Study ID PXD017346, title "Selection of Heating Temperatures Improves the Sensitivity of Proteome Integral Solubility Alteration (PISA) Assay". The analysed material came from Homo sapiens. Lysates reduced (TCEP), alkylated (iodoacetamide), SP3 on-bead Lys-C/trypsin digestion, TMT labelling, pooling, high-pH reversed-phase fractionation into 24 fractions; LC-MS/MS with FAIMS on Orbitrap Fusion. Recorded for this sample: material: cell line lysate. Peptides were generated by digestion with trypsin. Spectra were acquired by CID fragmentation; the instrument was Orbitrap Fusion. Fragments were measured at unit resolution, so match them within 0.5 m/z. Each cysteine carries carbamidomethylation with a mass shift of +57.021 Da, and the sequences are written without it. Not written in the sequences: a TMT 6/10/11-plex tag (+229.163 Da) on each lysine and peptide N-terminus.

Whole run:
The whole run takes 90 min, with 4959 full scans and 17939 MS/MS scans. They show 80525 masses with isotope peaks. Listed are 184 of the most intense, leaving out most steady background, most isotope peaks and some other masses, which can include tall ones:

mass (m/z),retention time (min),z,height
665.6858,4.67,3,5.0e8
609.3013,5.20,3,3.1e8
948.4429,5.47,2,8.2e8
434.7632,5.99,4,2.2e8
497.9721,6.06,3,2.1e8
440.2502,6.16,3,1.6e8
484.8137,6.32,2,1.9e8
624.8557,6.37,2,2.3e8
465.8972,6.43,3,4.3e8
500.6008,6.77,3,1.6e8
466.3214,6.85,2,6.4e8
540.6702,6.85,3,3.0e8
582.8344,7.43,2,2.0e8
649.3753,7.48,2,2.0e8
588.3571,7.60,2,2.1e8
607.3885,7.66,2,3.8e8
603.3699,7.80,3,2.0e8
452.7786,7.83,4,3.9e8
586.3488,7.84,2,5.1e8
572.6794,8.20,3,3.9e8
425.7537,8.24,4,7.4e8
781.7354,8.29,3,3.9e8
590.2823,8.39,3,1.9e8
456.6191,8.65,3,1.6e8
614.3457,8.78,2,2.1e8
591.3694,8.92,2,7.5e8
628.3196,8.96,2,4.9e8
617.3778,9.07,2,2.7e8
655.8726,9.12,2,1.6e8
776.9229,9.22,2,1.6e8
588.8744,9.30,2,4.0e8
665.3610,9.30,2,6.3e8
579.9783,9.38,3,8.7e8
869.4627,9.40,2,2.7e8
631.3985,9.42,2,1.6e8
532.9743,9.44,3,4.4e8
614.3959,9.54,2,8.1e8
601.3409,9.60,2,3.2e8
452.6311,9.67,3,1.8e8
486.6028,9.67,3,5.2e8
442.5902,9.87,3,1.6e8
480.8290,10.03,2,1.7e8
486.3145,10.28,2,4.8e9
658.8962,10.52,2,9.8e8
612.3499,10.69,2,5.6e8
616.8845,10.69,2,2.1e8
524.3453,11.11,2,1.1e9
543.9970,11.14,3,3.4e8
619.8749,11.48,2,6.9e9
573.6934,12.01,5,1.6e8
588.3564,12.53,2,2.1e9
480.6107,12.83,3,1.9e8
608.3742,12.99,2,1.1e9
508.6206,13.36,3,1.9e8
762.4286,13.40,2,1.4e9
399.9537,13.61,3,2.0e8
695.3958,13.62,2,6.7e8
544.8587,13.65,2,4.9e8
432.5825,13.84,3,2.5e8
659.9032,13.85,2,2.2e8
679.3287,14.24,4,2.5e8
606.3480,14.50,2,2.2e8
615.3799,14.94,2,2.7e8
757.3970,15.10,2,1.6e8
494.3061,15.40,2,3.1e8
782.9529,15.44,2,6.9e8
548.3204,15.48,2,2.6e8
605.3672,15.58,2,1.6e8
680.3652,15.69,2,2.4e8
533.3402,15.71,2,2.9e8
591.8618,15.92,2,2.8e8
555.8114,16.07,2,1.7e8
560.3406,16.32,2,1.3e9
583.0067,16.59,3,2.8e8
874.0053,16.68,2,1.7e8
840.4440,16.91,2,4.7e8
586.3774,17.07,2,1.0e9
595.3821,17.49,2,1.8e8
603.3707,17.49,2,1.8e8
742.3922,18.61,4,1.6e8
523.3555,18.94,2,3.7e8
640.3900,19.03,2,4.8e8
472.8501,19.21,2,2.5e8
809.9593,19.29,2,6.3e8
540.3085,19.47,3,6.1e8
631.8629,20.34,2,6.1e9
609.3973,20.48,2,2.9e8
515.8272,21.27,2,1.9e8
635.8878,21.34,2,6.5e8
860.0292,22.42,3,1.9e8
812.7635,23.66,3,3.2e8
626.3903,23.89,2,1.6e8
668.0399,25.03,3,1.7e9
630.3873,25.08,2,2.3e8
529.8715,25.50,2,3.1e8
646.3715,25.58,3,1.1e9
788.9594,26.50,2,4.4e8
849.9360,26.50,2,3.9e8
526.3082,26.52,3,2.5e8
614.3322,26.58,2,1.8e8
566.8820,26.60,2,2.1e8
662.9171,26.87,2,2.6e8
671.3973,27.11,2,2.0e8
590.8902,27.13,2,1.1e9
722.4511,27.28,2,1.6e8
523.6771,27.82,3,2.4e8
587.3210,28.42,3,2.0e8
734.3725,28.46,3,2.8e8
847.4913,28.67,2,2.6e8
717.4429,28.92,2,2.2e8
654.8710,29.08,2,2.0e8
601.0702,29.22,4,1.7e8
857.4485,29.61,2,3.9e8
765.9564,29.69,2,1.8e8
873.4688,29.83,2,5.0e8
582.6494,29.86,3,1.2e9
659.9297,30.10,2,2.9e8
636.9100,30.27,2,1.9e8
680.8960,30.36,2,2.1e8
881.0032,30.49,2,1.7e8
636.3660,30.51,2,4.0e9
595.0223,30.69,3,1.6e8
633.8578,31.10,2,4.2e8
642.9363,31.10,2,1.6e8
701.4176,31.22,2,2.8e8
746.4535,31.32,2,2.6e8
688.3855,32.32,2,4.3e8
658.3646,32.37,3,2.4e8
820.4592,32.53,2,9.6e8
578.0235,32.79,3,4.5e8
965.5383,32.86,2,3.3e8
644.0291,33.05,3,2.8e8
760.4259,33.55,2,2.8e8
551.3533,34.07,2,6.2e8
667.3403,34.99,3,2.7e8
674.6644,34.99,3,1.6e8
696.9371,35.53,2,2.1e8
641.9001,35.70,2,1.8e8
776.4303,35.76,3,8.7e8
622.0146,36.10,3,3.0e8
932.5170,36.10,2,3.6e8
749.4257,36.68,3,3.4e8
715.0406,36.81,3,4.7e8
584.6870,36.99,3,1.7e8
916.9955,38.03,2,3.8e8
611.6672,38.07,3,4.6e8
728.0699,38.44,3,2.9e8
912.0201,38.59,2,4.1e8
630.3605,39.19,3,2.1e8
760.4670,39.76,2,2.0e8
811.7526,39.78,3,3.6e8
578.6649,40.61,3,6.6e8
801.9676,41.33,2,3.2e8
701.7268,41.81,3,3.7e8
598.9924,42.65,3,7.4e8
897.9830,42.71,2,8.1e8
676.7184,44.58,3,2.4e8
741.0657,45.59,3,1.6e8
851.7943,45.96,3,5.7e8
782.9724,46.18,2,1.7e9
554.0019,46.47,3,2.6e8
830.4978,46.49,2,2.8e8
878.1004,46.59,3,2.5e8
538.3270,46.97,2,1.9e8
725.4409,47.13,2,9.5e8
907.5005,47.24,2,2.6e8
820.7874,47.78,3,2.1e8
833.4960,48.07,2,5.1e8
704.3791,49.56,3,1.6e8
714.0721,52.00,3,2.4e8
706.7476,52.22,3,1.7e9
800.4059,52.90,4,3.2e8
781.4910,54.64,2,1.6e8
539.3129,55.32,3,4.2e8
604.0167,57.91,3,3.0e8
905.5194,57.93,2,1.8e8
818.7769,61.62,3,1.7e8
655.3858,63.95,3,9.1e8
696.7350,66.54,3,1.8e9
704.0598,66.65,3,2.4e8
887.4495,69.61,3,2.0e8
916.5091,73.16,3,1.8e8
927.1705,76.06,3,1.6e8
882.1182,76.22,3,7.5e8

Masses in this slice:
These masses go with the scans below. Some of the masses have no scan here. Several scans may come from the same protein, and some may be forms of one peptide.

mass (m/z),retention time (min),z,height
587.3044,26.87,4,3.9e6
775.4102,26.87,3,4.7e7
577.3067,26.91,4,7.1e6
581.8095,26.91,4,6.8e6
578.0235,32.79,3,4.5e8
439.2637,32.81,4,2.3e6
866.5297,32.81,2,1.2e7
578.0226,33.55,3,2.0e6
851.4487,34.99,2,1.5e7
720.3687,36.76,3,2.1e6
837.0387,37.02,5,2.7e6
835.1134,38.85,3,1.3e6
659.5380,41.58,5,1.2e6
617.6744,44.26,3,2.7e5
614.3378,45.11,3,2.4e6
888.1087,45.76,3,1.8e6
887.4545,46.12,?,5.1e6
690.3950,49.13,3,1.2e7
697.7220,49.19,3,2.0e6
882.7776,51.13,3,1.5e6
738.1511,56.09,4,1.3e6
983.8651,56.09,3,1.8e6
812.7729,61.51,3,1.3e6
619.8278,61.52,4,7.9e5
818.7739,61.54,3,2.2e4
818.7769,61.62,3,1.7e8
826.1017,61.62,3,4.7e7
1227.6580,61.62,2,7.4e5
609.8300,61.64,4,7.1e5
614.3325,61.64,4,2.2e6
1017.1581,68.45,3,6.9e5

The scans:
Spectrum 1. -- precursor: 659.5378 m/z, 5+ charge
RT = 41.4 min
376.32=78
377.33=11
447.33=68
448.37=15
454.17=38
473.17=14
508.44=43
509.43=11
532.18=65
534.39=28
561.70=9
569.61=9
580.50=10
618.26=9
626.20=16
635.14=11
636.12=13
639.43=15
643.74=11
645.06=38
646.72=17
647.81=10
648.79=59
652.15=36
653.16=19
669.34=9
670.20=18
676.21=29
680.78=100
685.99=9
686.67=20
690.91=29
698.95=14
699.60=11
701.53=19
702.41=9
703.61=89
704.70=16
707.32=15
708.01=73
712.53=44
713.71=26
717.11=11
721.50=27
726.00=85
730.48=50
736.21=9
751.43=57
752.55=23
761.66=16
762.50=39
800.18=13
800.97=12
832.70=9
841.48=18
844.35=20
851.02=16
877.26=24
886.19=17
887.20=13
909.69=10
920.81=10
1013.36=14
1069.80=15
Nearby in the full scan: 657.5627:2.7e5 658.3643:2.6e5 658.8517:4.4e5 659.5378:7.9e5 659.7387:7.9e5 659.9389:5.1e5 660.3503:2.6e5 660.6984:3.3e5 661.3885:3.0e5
Annotated peaks:
- 376.32: y1 +K
- 447.33: y2 +A
- 534.39: y3 +S
- 886.19: y14++
- 832.70: b5
- 645.06: b9++
- 680.78: b10++ +A
- 1069.80: b17++
- 377.33: y1 13C
- 448.37: y2 13C
Best candidate: RAVEFQEAQAYADDNSLLFMETSAK at M+1
Confidence in the match: probable

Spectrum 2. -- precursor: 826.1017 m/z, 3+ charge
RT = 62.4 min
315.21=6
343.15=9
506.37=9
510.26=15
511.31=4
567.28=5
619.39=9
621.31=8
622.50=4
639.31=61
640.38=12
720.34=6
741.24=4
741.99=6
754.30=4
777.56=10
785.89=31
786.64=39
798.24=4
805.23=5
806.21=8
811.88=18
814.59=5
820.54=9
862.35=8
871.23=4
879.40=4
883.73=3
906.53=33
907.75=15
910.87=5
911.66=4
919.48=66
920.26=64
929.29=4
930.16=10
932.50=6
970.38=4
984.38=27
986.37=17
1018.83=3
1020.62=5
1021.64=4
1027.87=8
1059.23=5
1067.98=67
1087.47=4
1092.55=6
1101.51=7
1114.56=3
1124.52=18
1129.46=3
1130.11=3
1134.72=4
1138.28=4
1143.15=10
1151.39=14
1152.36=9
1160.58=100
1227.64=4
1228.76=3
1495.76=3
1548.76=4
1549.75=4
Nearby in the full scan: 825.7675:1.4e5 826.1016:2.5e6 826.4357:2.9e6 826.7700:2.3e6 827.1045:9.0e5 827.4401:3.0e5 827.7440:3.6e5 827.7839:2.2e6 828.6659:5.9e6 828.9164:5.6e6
Annotated peaks: no assignments
Best candidate: not identified

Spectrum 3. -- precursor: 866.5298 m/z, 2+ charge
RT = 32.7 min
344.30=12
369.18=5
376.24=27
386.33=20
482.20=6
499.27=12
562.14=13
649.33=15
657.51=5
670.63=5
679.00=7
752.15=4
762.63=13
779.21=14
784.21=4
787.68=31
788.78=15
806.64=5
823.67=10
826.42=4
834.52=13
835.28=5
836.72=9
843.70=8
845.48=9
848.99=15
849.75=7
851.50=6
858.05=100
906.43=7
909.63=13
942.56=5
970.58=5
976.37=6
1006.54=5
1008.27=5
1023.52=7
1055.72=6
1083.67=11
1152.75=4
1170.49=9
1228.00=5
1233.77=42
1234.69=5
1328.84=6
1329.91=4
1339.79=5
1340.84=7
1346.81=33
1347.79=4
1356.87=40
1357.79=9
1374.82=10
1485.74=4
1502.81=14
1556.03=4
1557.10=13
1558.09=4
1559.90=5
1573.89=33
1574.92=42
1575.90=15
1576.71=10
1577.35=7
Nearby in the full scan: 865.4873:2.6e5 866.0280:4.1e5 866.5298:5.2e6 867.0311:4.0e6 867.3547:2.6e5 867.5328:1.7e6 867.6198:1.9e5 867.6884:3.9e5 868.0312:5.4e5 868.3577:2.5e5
Annotated peaks:
- 376.24: y1 +K
- 562.14: y3 +GE
- 649.33: y4 +S
- 762.63: y5 +L
- 909.63: y6 +F
- 1023.52: y7 +N
- 1233.77: y9 +PL
- 1346.81: y10 +L
- 386.33: b1 +R
- 499.27: b2 +L
- 823.67: b5 +PLN
- 970.58: b6 +F
- 1083.67: b7 +L
- 1228.00: b9 +SG
- 1356.87: b10 +E
- 1006.54: y7-NH3
- 482.20: b2-NH3
- 806.64: b5-NH3
- 1152.75: b8-H2O
- 1339.79: b10-NH3
- 942.56: a6
- 1055.72: a7
- 1234.69: y9 13C
- 1347.79: y10 13C
- 1357.79: b10 13C
Best candidate: RLPLNFLSGEK
Confidence in the match: secure

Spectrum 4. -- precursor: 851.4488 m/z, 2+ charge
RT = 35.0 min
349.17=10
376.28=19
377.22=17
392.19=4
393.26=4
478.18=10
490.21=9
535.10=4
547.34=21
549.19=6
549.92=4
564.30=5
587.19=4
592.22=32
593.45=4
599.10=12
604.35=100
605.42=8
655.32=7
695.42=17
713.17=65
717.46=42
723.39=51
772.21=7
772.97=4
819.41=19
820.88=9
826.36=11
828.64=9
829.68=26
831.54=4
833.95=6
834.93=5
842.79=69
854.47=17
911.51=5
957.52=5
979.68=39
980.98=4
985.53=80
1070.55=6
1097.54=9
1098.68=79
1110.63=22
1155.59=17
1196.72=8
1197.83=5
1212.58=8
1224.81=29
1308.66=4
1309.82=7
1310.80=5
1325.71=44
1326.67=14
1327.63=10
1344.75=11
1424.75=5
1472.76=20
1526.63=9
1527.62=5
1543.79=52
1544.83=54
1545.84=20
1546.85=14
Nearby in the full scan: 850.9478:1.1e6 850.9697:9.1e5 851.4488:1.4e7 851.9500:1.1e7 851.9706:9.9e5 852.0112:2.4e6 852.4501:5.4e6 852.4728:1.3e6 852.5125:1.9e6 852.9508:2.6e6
Annotated peaks:
- 376.28: y1 +K
- 547.34: y3 +GN
- 604.35: y4 +G
- 717.46: y5 +I
- 979.68: y7 +MM
- 1110.63: y8 +M
- 1224.81: y9 +N
- 1325.71: y10 +T
- 478.18: b2 +FT
- 592.22: b3 +N
- 723.39: b4 +M
- 854.47: b5 +M
- 985.53: b6 +M
- 1098.68: b7 +I
- 1155.59: b8 +G
- 1212.58: b9 +G
- 1326.67: b10 +N
- 831.54: y6-NH3
- 349.17: a1
- 564.30: a3
- 695.42: a4
- 957.52: a6
- 1070.55: a7
- 490.21: y2 or y7++
- 842.79: prec-H2O++
- 605.42: y4 13C
- 1327.63: b10 13C
Best candidate: FTNMMMIGGNK
Confidence in the match: secure

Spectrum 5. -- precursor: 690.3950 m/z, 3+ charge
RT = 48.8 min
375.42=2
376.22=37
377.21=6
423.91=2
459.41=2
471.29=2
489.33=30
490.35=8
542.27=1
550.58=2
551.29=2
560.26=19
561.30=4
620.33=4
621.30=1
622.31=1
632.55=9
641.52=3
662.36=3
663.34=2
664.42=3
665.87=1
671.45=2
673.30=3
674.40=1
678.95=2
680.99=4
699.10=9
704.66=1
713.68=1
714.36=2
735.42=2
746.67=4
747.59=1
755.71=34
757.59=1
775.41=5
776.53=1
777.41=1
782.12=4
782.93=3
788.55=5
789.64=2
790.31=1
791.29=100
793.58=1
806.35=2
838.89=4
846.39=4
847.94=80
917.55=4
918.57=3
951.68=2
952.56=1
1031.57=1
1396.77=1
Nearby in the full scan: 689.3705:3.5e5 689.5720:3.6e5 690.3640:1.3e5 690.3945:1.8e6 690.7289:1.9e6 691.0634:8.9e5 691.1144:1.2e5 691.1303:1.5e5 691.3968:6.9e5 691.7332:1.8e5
Annotated peaks:
- 376.22: y1 +K
- 489.33: y2 +I
- 560.26: y3 +A
- 673.30: y4 +L
- 788.55: y5 +D
- 951.68: y6 +Y
- 662.36: b4
- 775.41: b5 +L
- 846.39: b6 +A
- 917.55: b7 +A
- 1031.57: b8 +N
- 641.52: b10++ +SY
- 699.10: b11++ +D
- 755.71: b12++ +L
- 791.29: b13++ +A
- 847.94: b14++ +I
- 632.55: b10-H2O++
- 377.21: y1 13C
- 490.35: y2 13C
- 561.30: y3 13C
- 663.34: b4 13C
- 674.40: y4 13C
- 776.53: b5 13C
- 789.64: y5 13C
- 952.56: y6 13C
Best candidate: ADFVLAANSYDLAIK
Confidence in the match: secure

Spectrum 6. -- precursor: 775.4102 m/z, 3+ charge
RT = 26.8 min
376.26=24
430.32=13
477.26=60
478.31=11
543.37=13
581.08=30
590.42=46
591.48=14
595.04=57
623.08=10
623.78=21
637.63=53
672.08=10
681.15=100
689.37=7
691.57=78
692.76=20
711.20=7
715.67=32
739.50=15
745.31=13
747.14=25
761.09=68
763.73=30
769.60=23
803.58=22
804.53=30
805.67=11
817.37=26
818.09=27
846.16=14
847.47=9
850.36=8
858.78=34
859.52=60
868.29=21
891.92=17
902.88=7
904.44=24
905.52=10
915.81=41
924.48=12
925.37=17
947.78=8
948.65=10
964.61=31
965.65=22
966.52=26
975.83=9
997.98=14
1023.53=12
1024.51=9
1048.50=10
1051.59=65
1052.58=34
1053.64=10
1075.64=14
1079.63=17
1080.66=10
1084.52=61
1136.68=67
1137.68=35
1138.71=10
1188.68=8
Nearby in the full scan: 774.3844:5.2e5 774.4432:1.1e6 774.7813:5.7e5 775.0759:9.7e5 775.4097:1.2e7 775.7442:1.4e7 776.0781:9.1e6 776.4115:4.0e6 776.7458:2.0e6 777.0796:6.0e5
Annotated peaks:
- 376.26: y1 +K
- 477.26: y2 +T
- 590.42: y3 +L
- 691.57: y4 +T
- 804.53: y5 +L
- 964.61: y6 +C
- 1079.63: y7 +D
- 1136.68: y8 +G
- 637.63: y9++ +H
- 711.20: y10++ +F
- 739.50: y11++ +G
- 891.92: y14++ +GCS
- 430.32: b2 +TV
- 543.37: b3 +I
- 847.47: b6 +GCS
- 904.44: b7 +G
- 1051.59: b8 +F
- 1188.68: b9 +H
- 595.04: b9++
- 681.15: b11++ +GD
- 761.09: b12++ +C
- 817.37: b13++ +L
- 924.48: b15++ +TL
- 672.08: b11-H2O++
- 769.60: prec-H2O+++
- 478.31: y2 13C
- 591.48: y3 13C
- 692.76: y4 13C
- 805.67: y5 13C
- 905.52: b7 13C
- 965.65: y6 13C
- 1052.58: b8 13C
- 1080.66: y7 13C
- 1137.68: y8 13C
Best candidate: TVIGCSGFHGDCLTLTK
Confidence in the match: secure

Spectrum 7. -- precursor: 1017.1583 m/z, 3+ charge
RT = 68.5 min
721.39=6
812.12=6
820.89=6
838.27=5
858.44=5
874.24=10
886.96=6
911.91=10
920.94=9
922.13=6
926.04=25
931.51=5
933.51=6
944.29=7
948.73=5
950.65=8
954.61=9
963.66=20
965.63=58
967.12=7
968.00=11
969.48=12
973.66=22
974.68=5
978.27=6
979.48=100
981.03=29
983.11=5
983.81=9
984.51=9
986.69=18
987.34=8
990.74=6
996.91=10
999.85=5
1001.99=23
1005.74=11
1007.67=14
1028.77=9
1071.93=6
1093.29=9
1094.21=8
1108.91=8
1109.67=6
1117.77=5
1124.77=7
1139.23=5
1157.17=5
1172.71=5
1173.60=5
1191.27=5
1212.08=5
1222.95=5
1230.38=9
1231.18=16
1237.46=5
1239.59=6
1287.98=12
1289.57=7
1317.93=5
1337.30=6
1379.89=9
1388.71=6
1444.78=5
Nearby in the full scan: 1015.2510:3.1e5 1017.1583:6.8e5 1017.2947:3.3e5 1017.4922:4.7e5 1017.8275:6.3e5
Annotated peaks: no assignments
Best candidate: not identified

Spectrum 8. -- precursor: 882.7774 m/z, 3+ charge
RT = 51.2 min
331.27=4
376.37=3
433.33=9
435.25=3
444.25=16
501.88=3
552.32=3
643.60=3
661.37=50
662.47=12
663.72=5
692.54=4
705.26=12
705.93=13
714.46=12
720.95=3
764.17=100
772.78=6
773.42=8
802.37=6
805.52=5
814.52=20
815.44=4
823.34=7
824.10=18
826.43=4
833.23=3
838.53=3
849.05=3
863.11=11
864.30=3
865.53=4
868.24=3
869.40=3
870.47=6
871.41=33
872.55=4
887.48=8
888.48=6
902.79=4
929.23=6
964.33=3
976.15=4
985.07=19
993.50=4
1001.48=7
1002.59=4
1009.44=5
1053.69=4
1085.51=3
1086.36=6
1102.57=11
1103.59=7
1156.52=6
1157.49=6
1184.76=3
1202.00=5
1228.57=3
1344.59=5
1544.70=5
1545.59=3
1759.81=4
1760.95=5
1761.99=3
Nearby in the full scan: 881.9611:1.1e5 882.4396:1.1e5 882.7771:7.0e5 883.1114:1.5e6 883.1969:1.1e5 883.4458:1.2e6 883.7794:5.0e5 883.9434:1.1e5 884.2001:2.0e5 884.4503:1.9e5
Annotated peaks:
- 376.37: y1 +K
- 433.33: y2 +G
- 661.37: y4 +PM
- 331.27: y4++
- 887.48: y6 +PE
- 1001.48: y7 +N
- 1102.57: y8 +T
- 805.52: b4
- 1009.44: b6 +GF
- 1156.52: b7 +F
- 1344.59: b9 +ST
- 1544.70: b11 +TV
- 772.78: b11++
- 823.34: b12++ +T
- 1759.81: b13 +N
- 993.50: b15++ +PE
- 869.40: y6-H2O
- 870.47: y6-NH3
- 1085.51: y8-NH3
- 714.46: b10-H2O++
- 764.17: b11-H2O++
- 814.52: b12-H2O++
- 871.41: b13-H2O++
- 444.25: a2 or y6++
- 662.47: y4 13C
- 888.48: y6 13C
- 1002.59: y7 13C
- 1103.59: y8 13C
- 1545.59: b11 13C
- 1760.95: b13 13C
Best candidate: LEW(diox)DGFFSTTVTNPEPMGK
Confidence in the match: favoured

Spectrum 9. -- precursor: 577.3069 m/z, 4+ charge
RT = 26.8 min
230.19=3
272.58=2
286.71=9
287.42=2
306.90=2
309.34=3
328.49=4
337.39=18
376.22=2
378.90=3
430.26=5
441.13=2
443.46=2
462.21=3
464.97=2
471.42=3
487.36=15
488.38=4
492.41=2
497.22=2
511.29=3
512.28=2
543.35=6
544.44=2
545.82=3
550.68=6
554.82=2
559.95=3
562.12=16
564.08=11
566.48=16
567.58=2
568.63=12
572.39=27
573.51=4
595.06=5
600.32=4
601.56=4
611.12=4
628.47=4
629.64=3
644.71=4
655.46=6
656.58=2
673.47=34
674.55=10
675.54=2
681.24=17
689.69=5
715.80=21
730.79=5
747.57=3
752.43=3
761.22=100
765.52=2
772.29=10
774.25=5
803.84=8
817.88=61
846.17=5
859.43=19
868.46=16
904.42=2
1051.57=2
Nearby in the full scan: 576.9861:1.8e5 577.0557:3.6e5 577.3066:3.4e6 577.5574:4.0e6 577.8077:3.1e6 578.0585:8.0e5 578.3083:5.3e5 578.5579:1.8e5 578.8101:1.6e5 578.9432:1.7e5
Relative to scan 6, this peptide measures about 18.01 Da lighter. The peaks in common include that scan's b2, b3, b8, b9++, b11++, b12++ and y1. Moved by the same mass, divided by the ion's charge: scan 6's y3 to 572.39, y4 to 673.47, y9++ to 628.47.
Annotated peaks:
- 376.22: y1 +K
- 230.19: y2++ +T(-h2o)
- 572.39: y3 +L
- 286.71: y3++
- 673.47: y4 +T
- 337.39: y4++
- 559.95: y8++
- 628.47: y9++ +H
- 487.36: y11+++ +GF
- 430.26: b2 +TV
- 543.35: b3 +I
- 600.32: b4 +G
- 1051.57: b8
- 595.06: b9++ +H
- 681.24: b11++ +GD
- 761.22: b12++ +C
- 817.88: b13++ +L
- 655.46: y4-H2O
- 544.44: b3 13C
- 573.51: y3 13C
- 656.58: y4-H2O 13C
- 674.55: y4 13C
Best candidate: TVIGCSGFHGDCLTLT(-h2o)K
Confidence in the match: probable

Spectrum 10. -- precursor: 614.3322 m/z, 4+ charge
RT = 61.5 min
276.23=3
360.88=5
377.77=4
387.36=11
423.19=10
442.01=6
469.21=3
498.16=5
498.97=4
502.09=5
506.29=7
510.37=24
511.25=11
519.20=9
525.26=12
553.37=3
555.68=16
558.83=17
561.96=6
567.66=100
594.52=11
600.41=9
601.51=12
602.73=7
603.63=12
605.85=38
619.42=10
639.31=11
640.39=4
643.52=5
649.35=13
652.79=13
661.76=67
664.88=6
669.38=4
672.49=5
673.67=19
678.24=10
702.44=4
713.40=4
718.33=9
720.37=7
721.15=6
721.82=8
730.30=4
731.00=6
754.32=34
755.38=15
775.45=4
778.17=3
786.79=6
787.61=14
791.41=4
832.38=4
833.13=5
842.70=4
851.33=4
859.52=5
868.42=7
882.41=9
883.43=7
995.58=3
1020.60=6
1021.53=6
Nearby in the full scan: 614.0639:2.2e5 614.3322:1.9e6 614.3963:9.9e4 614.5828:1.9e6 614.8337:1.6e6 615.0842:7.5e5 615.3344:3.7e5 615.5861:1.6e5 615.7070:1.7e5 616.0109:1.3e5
Annotated peaks:
- 276.23: y2 +TR
- 423.19: y3 +F
- 510.37: y4 +S
- 639.31: y5 +E
- 754.32: y6 +D
- 882.41: y7 +Q
- 995.58: y8 +L
- 555.68: y9++ +N
- 661.76: y11++ +VL
- 718.33: y12++ +L
- 832.38: y14++ +DN
- 506.29: b2 +IY
- 619.42: b3 +L
- 720.37: b4 +T
- 791.41: b5 +A
- 1020.60: b7 +DN
- 673.67: b10++ +LVL
- 702.44: b4-H2O
- 511.25: y4 13C
- 640.39: y5 13C
- 755.38: y6 13C
Best candidate: IYLTADNLVLNLQDESFTR
Confidence in the match: secure

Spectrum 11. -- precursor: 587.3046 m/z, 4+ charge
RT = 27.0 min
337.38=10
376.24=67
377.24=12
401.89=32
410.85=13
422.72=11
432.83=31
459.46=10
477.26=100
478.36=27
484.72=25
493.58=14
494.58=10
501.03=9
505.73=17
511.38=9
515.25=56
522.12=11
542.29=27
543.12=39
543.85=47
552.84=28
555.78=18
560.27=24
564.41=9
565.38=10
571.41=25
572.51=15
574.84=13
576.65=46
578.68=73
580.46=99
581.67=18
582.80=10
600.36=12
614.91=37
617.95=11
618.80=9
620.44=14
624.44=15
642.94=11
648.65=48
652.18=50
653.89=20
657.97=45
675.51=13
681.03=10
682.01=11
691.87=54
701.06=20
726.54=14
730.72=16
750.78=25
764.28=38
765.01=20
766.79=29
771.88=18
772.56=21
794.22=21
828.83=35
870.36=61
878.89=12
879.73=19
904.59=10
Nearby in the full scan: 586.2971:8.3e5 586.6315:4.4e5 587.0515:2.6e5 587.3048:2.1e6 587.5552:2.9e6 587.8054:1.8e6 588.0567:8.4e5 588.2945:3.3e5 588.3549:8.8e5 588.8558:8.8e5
Compared with scan 6, the neutral mass is about 21.98 Da heavier. Shared peaks include scan 6's y1 and y2. Moved by the same mass, divided by the ion's charge: scan 6's b11++ to 691.87, b12++ to 771.88, b13++ to 828.83, y9++ to 648.65.
Annotated peaks:
- 376.24: y1 +K
- 477.26: y2 +T
- 648.65: y9++
- 432.83: y9+++
- 600.36: b4
- 691.87: b11++
- 771.88: b12++ +C
- 828.83: b13++ +L
- 878.89: b14++ +T
- 515.25: a3
- 377.24: y1 13C
- 478.36: y2 13C
Best candidate: TVIGCSGFHGDCLTLTK, carrying a sodium ion in place of a proton (+21.982 Da) at an undetermined site
Confidence in the match: probable

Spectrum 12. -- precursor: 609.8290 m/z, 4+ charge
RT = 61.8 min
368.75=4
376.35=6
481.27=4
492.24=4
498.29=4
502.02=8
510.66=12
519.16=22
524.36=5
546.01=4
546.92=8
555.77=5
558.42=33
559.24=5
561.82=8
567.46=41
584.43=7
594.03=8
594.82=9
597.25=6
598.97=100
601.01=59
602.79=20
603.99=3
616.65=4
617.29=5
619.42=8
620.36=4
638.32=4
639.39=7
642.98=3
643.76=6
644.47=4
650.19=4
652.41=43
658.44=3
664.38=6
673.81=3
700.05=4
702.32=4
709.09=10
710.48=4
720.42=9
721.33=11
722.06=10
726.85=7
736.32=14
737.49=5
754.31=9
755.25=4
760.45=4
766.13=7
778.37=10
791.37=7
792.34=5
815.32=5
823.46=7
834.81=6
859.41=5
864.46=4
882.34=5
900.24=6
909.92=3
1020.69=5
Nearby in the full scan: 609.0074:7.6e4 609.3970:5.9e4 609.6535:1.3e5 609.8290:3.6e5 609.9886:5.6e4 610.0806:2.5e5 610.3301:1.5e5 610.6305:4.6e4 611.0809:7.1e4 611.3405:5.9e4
Annotated peaks: no assignments
Best candidate: none found

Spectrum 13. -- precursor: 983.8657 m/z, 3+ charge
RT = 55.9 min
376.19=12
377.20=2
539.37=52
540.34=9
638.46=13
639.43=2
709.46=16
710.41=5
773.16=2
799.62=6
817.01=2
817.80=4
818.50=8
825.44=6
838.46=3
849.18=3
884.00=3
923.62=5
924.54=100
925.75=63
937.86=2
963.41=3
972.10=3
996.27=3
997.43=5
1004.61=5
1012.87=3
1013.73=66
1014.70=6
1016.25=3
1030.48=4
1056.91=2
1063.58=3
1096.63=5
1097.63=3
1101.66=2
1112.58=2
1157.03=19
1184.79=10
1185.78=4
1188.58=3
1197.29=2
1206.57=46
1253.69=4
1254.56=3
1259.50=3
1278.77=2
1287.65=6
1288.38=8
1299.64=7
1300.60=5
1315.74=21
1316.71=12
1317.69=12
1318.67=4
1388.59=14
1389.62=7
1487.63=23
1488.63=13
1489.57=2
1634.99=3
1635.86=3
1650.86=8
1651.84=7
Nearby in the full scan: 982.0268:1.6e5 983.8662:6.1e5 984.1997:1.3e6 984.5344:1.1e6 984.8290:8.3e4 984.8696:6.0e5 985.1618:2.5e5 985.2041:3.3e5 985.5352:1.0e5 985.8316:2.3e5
Annotated peaks:
- 376.19: y1 +K
- 539.37: y2 +Y
- 638.46: y3 +V
- 709.46: y4 +A
- 838.46: y5 +E
- 1253.69: y9
- 1634.99: y13
- 1013.73: y16++ +PYM
- 825.44: b6
- 924.54: b7 +V
- 1184.79: b9 +PY
- 1315.74: b10 +M
- 799.62: b13++ +PNA
- 849.18: b14++ +V
- 1157.03: b20++
- 1206.57: b21++ +V
- 1287.65: b22++ +Y
- 1197.29: b21-H2O++
- 1278.77: b22-H2O++
- 377.20: y1 13C
- 540.34: y2 13C
- 639.43: y3 13C
- 710.41: y4 13C
- 1185.78: b9 13C
- 1254.56: y9 13C
- 1316.71: b10 13C
- 1635.86: y13 13C
Best candidate: LPQGSLVPYMPNAVEQASEAVYK
Confidence in the match: secure

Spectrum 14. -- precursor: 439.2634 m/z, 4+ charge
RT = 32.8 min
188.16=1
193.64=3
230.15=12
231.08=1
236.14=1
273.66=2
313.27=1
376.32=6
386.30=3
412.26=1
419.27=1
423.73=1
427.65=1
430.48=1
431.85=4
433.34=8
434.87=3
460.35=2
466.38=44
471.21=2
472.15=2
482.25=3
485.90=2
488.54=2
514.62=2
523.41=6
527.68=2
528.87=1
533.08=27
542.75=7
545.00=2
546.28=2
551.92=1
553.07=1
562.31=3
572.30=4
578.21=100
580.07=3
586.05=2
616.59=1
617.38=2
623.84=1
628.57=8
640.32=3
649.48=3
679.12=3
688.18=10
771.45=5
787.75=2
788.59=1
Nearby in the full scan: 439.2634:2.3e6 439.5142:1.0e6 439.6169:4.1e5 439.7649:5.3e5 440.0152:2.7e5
Annotated peaks:
- 376.32: y1 +K
- 466.38: y6++
- 523.41: y7++ +N
- 580.07: y8++ +L
- 628.57: y9++ +P
- 386.30: b1 +R
- 193.64: b1++
Best candidate: RLPLNFLSGEK + a sodium ion in place of a proton (+21.982 Da) (site open)
Confidence in the match: probable

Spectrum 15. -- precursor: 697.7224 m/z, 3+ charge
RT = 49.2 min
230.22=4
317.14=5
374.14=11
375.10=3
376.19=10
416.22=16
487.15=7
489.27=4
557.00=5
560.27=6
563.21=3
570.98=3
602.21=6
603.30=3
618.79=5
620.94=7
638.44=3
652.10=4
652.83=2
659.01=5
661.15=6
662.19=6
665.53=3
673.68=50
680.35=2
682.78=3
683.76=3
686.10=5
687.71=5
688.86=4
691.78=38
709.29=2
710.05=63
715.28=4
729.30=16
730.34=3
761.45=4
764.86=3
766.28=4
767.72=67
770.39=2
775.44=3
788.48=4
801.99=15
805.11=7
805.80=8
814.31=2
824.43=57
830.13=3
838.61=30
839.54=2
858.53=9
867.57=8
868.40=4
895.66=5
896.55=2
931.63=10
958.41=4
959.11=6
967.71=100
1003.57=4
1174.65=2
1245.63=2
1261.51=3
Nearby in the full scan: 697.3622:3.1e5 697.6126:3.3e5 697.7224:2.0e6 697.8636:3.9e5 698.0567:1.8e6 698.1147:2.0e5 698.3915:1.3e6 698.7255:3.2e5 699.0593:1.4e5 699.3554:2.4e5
Relative to scan 5, the neutral mass is about 21.98 Da heavier. The peaks in common include that scan's b5, y1, y2, y3 and y4. Shifted by that mass, divided by the ion's charge: that scan's b11++ to 710.05, b12++ to 766.28, b13++ to 801.99, b14++ to 858.53.
Annotated peaks:
- 376.19: y1 +K
- 489.27: y2 +I
- 560.27: y3 +A
- 673.68: y4 +L
- 1174.65: y8
- 1245.63: y9 +A
- 659.01: y10++ +A
- 715.28: y11++ +L
- 764.86: y12++ +V
- 838.61: y13++ +F
- 416.22: b2 +AD
- 563.21: b3 +F
- 775.44: b5 +VL
- 710.05: b11++
- 766.28: b12++ +L
- 801.99: b13++ +A
- 858.53: b14++ +I
- 691.78: prec-H2O+++
Best candidate: ADFVLAANSYDLAIK, carrying a sodium ion in place of a proton (+21.982 Da) at an undetermined site
Confidence in the match: probable

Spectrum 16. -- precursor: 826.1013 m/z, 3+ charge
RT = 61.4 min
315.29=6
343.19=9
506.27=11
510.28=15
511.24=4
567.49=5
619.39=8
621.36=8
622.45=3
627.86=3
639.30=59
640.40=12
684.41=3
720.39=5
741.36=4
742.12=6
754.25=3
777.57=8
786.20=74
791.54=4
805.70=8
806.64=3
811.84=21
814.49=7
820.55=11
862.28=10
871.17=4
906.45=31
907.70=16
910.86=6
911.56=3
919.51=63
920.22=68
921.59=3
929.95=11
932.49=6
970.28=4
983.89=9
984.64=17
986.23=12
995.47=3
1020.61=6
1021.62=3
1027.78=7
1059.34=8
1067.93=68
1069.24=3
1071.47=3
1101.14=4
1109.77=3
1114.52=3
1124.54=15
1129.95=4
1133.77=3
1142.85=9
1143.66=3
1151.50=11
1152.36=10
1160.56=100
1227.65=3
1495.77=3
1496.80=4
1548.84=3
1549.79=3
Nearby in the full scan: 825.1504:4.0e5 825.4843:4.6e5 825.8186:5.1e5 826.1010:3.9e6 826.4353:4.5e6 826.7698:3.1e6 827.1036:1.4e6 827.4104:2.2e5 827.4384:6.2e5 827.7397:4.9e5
Annotated peaks: no assignments
Best candidate: no confident match

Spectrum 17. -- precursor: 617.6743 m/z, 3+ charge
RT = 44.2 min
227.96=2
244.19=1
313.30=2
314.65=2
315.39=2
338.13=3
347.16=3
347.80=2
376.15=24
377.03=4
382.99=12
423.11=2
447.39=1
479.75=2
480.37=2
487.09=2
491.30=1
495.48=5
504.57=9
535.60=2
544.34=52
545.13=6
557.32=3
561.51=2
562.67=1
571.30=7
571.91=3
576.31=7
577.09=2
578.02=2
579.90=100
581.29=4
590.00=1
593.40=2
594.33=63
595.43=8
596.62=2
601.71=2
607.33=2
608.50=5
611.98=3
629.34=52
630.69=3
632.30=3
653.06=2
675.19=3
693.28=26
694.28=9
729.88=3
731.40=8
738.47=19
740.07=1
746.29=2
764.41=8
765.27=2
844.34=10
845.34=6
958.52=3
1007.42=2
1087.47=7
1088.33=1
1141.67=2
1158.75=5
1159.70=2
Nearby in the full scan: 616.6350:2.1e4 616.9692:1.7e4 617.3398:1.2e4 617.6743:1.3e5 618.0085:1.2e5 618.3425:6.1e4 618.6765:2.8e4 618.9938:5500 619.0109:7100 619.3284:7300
Annotated peaks:
- 376.15: y1 +K
- 594.33: y2 +W(diox)
- 693.28: y3 +V
- 347.16: y3++
- 764.41: y4 +A
- 382.99: y4++
- 504.57: y6++ +NE
- 632.30: b3 +ICE
- 731.40: b4 +V
- 844.34: b5 +I
- 958.52: b6 +N
- 1087.47: b7 +E
- 544.34: b7++
- 1158.75: b8 +A
- 579.90: b8++
- 629.34: b9++ +V
- 738.47: b10++ +W(diox)
- 576.31: y2-H2O
- 377.03: y1 13C
- 595.43: y2 13C
- 694.28: y3 13C
- 765.27: y4 13C
- 845.34: b5 13C
- 1088.33: b7 13C
- 1159.70: b8 13C
Best candidate: ICEVINEAVW(diox)K
Confidence in the match: probable

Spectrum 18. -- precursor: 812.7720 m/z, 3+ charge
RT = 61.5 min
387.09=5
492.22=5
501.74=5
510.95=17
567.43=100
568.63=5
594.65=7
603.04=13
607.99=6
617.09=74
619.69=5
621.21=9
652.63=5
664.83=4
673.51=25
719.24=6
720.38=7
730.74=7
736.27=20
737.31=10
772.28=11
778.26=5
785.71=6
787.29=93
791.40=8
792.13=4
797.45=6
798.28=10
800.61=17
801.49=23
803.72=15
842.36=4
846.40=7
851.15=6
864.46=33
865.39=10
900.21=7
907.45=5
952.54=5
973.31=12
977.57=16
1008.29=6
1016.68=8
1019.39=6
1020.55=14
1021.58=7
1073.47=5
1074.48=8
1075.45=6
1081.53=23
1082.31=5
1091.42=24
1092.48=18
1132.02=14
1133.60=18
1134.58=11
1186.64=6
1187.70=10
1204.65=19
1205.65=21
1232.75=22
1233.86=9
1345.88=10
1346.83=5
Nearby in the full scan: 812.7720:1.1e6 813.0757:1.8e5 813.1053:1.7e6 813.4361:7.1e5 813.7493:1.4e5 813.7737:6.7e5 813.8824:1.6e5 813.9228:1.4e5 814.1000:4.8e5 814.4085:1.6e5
Against scan 10, this peptide measures about 18.01 Da lighter. Shared peaks include that scan's b4, b5, b7 and b10++. Moved by the same mass: that scan's y4 to 492.22, y5 to 621.21, y6 to 736.27, y7 to 864.46, y8 to 977.57.
Annotated peaks:
- 492.22: y4
- 621.21: y5 +E
- 736.27: y6 +D
- 864.46: y7 +Q
- 977.57: y8 +L
- 1091.42: y9 +N
- 1204.65: y10 +L
- 603.04: y10++
- 652.63: y11++ +V
- 720.38: b4
- 791.40: b5 +A
- 1020.55: b7 +DN
- 510.95: b7++
- 1133.60: b8 +L
- 567.43: b8++
- 1232.75: b9 +V
- 617.09: b9++
- 1345.88: b10 +L
- 673.51: b10++
- 787.29: b12++ +NL
- 851.15: b13++ +Q
- 973.31: b15++ +DE
- 1016.68: b16++ +S
- 1132.02: b18++ +FT(-h2o)
- 719.24: y6-NH3
- 846.40: y7-H2O
- 1074.48: y9-NH3
- 1186.64: y10-H2O
- 607.99: b9-H2O++
- 737.31: y6 13C
- 865.39: y7 13C
- 1021.58: b7 13C
- 1075.45: y9-NH3 13C
- 1092.48: y9 13C
- 1134.58: b8 13C
- 1233.86: b9 13C
- 1346.83: b10 13C
Best candidate: IYLTADNLVLNLQDESFT(-h2o)R
Confidence in the match: favoured
Other contenders: IYLTADNLVLNLQDES(-h2o)FTR [outside chance]

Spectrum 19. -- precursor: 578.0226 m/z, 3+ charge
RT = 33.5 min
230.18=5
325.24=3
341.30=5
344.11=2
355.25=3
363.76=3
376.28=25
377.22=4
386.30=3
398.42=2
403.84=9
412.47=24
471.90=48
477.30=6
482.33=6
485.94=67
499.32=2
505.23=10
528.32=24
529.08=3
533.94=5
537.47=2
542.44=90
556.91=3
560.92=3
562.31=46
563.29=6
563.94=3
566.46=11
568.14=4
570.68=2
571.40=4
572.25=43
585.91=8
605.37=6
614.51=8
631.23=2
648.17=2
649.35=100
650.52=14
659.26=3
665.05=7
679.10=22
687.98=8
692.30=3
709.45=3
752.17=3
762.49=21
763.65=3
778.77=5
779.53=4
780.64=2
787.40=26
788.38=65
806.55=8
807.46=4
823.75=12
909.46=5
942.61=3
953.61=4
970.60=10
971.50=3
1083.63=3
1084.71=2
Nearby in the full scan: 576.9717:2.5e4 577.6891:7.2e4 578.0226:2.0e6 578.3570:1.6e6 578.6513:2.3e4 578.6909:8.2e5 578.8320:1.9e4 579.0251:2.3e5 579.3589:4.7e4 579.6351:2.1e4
The same neutral mass as scan 3, in a different charge state. Shared peaks include scan 3's b2, b6, b7, y1, y3, y4, y5 and y6.
Annotated peaks:
- 376.28: y1 +K
- 505.23: y2 +E
- 562.31: y3 +G
- 649.35: y4 +S
- 762.49: y5 +L
- 909.46: y6 +F
- 386.30: b1 +R
- 499.32: b2 +L
- 709.45: b4 +PL
- 355.25: b4++
- 412.47: b5++ +N
- 970.60: b6 +F
- 485.94: b6++
- 1083.63: b7 +L
- 542.44: b7++
- 585.91: b8++ +S
- 614.51: b9++ +G
- 679.10: b10++ +E
- 482.33: b2-NH3
- 806.55: b5-NH3
- 953.61: b6-NH3
- 572.25: prec-H2O+++
- 377.22: y1 13C
- 563.29: y3 13C
- 650.52: y4 13C
- 763.65: y5 13C
- 807.46: b5-NH3 13C
- 971.50: b6 13C
- 1084.71: b7 13C
Best candidate: RLPLNFLSGEK
Confidence in the match: secure

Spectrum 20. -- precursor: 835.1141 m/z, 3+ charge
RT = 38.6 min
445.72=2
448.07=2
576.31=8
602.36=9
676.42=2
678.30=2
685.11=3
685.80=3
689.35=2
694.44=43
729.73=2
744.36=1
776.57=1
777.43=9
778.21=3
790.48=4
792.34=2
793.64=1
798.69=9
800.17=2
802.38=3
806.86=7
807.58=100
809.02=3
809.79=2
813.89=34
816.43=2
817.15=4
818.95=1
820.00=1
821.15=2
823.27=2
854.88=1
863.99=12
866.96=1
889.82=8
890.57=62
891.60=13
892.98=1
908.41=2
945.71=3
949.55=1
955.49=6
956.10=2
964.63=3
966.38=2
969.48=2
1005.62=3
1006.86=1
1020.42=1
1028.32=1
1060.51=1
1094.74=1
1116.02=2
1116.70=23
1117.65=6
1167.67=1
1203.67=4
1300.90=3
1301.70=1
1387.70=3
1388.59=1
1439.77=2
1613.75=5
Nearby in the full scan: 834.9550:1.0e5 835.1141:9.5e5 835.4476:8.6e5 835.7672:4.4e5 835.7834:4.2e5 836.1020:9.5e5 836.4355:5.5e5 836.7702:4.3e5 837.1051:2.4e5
Annotated peaks:
- 576.31: y5
- 790.48: y7 +TI
- 1005.62: y9 +SQ
- 1203.67: y11 +PT
- 602.36: y11++
- 1387.70: y13 +PS
- 694.44: y13++
- 1613.75: y15 +PE
- 807.58: y15++
- 863.99: y16++ +I
- 678.30: b4
- 777.43: b5 +V
- 890.57: b6 +I
- 1116.70: b8 +PE
- 1300.90: b10 +PS
- 964.63: b16++
- 798.69: y15-H2O++
- 955.49: b16-H2O++
- 891.60: b6 13C
- 1117.65: b8 13C
- 1388.59: y13 13C
Best candidate: ITSFVIPEPSPTSQTIQEGSR
Confidence in the match: secure

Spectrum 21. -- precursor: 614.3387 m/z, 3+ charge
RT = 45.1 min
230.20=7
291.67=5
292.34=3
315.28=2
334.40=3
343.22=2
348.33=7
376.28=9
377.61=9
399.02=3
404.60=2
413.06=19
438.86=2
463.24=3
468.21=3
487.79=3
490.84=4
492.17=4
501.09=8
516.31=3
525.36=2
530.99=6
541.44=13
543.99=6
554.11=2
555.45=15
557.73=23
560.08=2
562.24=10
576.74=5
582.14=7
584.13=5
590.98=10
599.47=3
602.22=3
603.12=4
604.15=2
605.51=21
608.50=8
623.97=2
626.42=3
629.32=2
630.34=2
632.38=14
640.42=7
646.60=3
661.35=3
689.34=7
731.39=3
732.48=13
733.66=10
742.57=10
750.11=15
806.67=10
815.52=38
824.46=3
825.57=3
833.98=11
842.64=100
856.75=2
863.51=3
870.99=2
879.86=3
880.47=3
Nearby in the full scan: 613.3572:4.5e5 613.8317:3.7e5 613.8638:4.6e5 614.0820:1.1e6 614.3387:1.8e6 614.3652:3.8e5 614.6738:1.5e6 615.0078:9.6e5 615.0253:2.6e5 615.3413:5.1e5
Relative to scan 17, this peptide measures about 10.01 Da lighter. Shared peaks include scan 17's b3, b4 and y1.
Annotated peaks:
- 376.28: y1 +K
- 562.24: y2 +W
- 732.48: y4 +AV
- 605.51: y8++
- 750.11: y10++ +CE
- 343.22: b1 +I
- 632.38: b3 +CE
- 731.39: b4 +V
- 555.45: b7++ +INE(na)
- 590.98: b8++ +A
- 315.28: a1
- 608.50: prec-H2O+++
Best candidate: ICEVINEAVWK with a sodium ion in place of a proton (+21.982 Da) (unlocalised)
Confidence in the match: probable

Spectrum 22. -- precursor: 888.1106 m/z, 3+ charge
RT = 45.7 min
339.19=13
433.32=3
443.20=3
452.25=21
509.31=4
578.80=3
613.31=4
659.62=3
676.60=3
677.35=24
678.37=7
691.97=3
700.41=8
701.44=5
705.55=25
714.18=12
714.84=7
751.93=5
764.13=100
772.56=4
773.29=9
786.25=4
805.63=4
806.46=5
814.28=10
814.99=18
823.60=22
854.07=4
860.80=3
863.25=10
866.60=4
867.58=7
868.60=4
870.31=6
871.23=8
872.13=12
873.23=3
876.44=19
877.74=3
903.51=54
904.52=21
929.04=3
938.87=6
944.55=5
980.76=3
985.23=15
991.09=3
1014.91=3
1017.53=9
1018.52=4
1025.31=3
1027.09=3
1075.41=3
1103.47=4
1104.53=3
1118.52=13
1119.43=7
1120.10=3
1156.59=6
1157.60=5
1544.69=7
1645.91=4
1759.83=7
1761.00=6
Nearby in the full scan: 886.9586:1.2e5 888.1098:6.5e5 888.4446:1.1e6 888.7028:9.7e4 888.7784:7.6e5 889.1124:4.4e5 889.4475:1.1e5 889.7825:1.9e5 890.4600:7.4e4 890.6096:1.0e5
Annotated peaks:
- 433.32: y2 +GK
- 677.35: y4 +PM(ox)
- 339.19: y4++
- 806.46: y5 +E
- 903.51: y6 +P
- 452.25: y6++
- 1017.53: y7 +N
- 509.31: y7++
- 1118.52: y8 +T
- 1156.59: b7
- 1544.69: b11
- 773.29: b11++
- 1645.91: b12 +T
- 823.60: b12++
- 1759.83: b13 +N
- 929.04: b14++ +P
- 714.18: b10-H2O++
- 764.13: b11-H2O++
- 814.28: b12-H2O++
- 678.37: y4 13C
- 904.52: y6 13C
- 1018.52: y7 13C
- 1119.43: y8 13C
- 1157.60: b7 13C
- 1761.00: b13 13C
Best candidate: LEW(diox)DGFFSTTVTNPEPM(ox)GK
Confidence in the match: uncertain

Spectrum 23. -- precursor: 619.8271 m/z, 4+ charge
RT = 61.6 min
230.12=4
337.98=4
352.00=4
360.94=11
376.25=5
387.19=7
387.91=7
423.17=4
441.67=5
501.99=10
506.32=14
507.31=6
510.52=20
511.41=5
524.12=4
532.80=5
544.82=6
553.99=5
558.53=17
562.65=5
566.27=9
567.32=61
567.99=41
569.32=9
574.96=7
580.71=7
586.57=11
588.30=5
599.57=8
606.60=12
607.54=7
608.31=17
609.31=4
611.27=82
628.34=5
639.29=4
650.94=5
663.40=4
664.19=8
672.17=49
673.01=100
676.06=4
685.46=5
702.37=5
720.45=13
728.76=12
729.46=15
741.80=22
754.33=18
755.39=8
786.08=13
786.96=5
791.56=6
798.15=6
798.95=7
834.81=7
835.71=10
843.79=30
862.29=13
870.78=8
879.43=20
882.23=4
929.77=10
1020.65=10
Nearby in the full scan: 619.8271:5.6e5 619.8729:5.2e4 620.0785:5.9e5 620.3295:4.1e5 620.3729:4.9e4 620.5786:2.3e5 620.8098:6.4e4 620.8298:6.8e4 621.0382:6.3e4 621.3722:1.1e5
Annotated peaks: no assignments
Best candidate: no peptide assigned

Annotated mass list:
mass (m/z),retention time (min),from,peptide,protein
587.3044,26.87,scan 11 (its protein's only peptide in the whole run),"TVIGCSGFHGDCLTLTK plus a sodium ion in place of a proton (+21.982 Da), site not determined",PSMB1 (rests on one peptide)
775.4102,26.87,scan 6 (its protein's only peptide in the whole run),TVIGCSGFHGDCLTLTK,PSMB1 (rests on one peptide)
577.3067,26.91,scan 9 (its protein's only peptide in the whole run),TVIGCSGFHGDCLTLT(-h2o)K,PSMB1 (rests on one peptide)
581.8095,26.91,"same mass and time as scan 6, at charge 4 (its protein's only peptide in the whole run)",TVIGCSGFHGDCLTLTK,PSMB1 (rests on one peptide)
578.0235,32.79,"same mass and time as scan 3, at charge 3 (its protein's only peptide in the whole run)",RLPLNFLSGEK,NAA15 (rests on one peptide)
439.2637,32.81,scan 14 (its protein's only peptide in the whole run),RLPLNFLSGEK with a sodium ion in place of a proton (+21.982 Da); the site is not settled,NAA15 (rests on one peptide)
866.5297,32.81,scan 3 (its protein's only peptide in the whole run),RLPLNFLSGEK,NAA15 (rests on one peptide)
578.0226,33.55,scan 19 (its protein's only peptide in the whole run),RLPLNFLSGEK,NAA15 (rests on one peptide)
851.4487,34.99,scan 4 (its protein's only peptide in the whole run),FTNMMMIGGNK,MRPS7 (rests on one peptide)
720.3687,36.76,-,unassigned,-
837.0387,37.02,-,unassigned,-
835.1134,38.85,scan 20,ITSFVIPEPSPTSQTIQEGSR,EIF2D
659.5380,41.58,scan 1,RAVEFQEAQAYADDNSLLFMETSAK at M+1,RAB5C
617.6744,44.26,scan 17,ICEVINEAVW(diox)K,TPP2
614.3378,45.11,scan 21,ICEVINEAVWK with a sodium ion in place of a proton (+21.982 Da) (unlocalised),TPP2
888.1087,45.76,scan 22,LEW(diox)DGFFSTTVTNPEPM(ox)GK (uncertain),"DNMT1, if the peptide is right"
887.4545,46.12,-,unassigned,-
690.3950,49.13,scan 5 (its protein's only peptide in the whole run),ADFVLAANSYDLAIK,FKBP8 (rests on one peptide)
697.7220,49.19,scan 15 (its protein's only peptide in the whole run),"ADFVLAANSYDLAIK, carrying a sodium ion in place of a proton (+21.982 Da) at an undetermined site",FKBP8 (rests on one peptide)
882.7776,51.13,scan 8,LEW(diox)DGFFSTTVTNPEPMGK (uncertain),"DNMT1, if the peptide is right"
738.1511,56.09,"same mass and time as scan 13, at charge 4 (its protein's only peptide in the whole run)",LPQGSLVPYMPNAVEQASEAVYK,FLAD1 (rests on one peptide)
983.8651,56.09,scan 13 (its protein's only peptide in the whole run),LPQGSLVPYMPNAVEQASEAVYK,FLAD1 (rests on one peptide)
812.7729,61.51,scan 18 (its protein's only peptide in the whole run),IYLTADNLVLNLQDESFT(-h2o)R (site uncertain),PHB2 (rests on one peptide)
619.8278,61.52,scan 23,unassigned,-
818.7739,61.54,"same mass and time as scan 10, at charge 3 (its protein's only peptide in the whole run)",IYLTADNLVLNLQDESFTR,PHB2 (rests on one peptide)
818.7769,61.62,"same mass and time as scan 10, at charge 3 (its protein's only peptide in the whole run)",IYLTADNLVLNLQDESFTR,PHB2 (rests on one peptide)
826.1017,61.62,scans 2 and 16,unassigned,-
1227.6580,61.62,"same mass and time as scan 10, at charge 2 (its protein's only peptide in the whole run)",IYLTADNLVLNLQDESFTR,PHB2 (rests on one peptide)
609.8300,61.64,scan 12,unassigned,-
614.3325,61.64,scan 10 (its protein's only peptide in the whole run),IYLTADNLVLNLQDESFTR,PHB2 (rests on one peptide)
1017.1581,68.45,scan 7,unassigned,-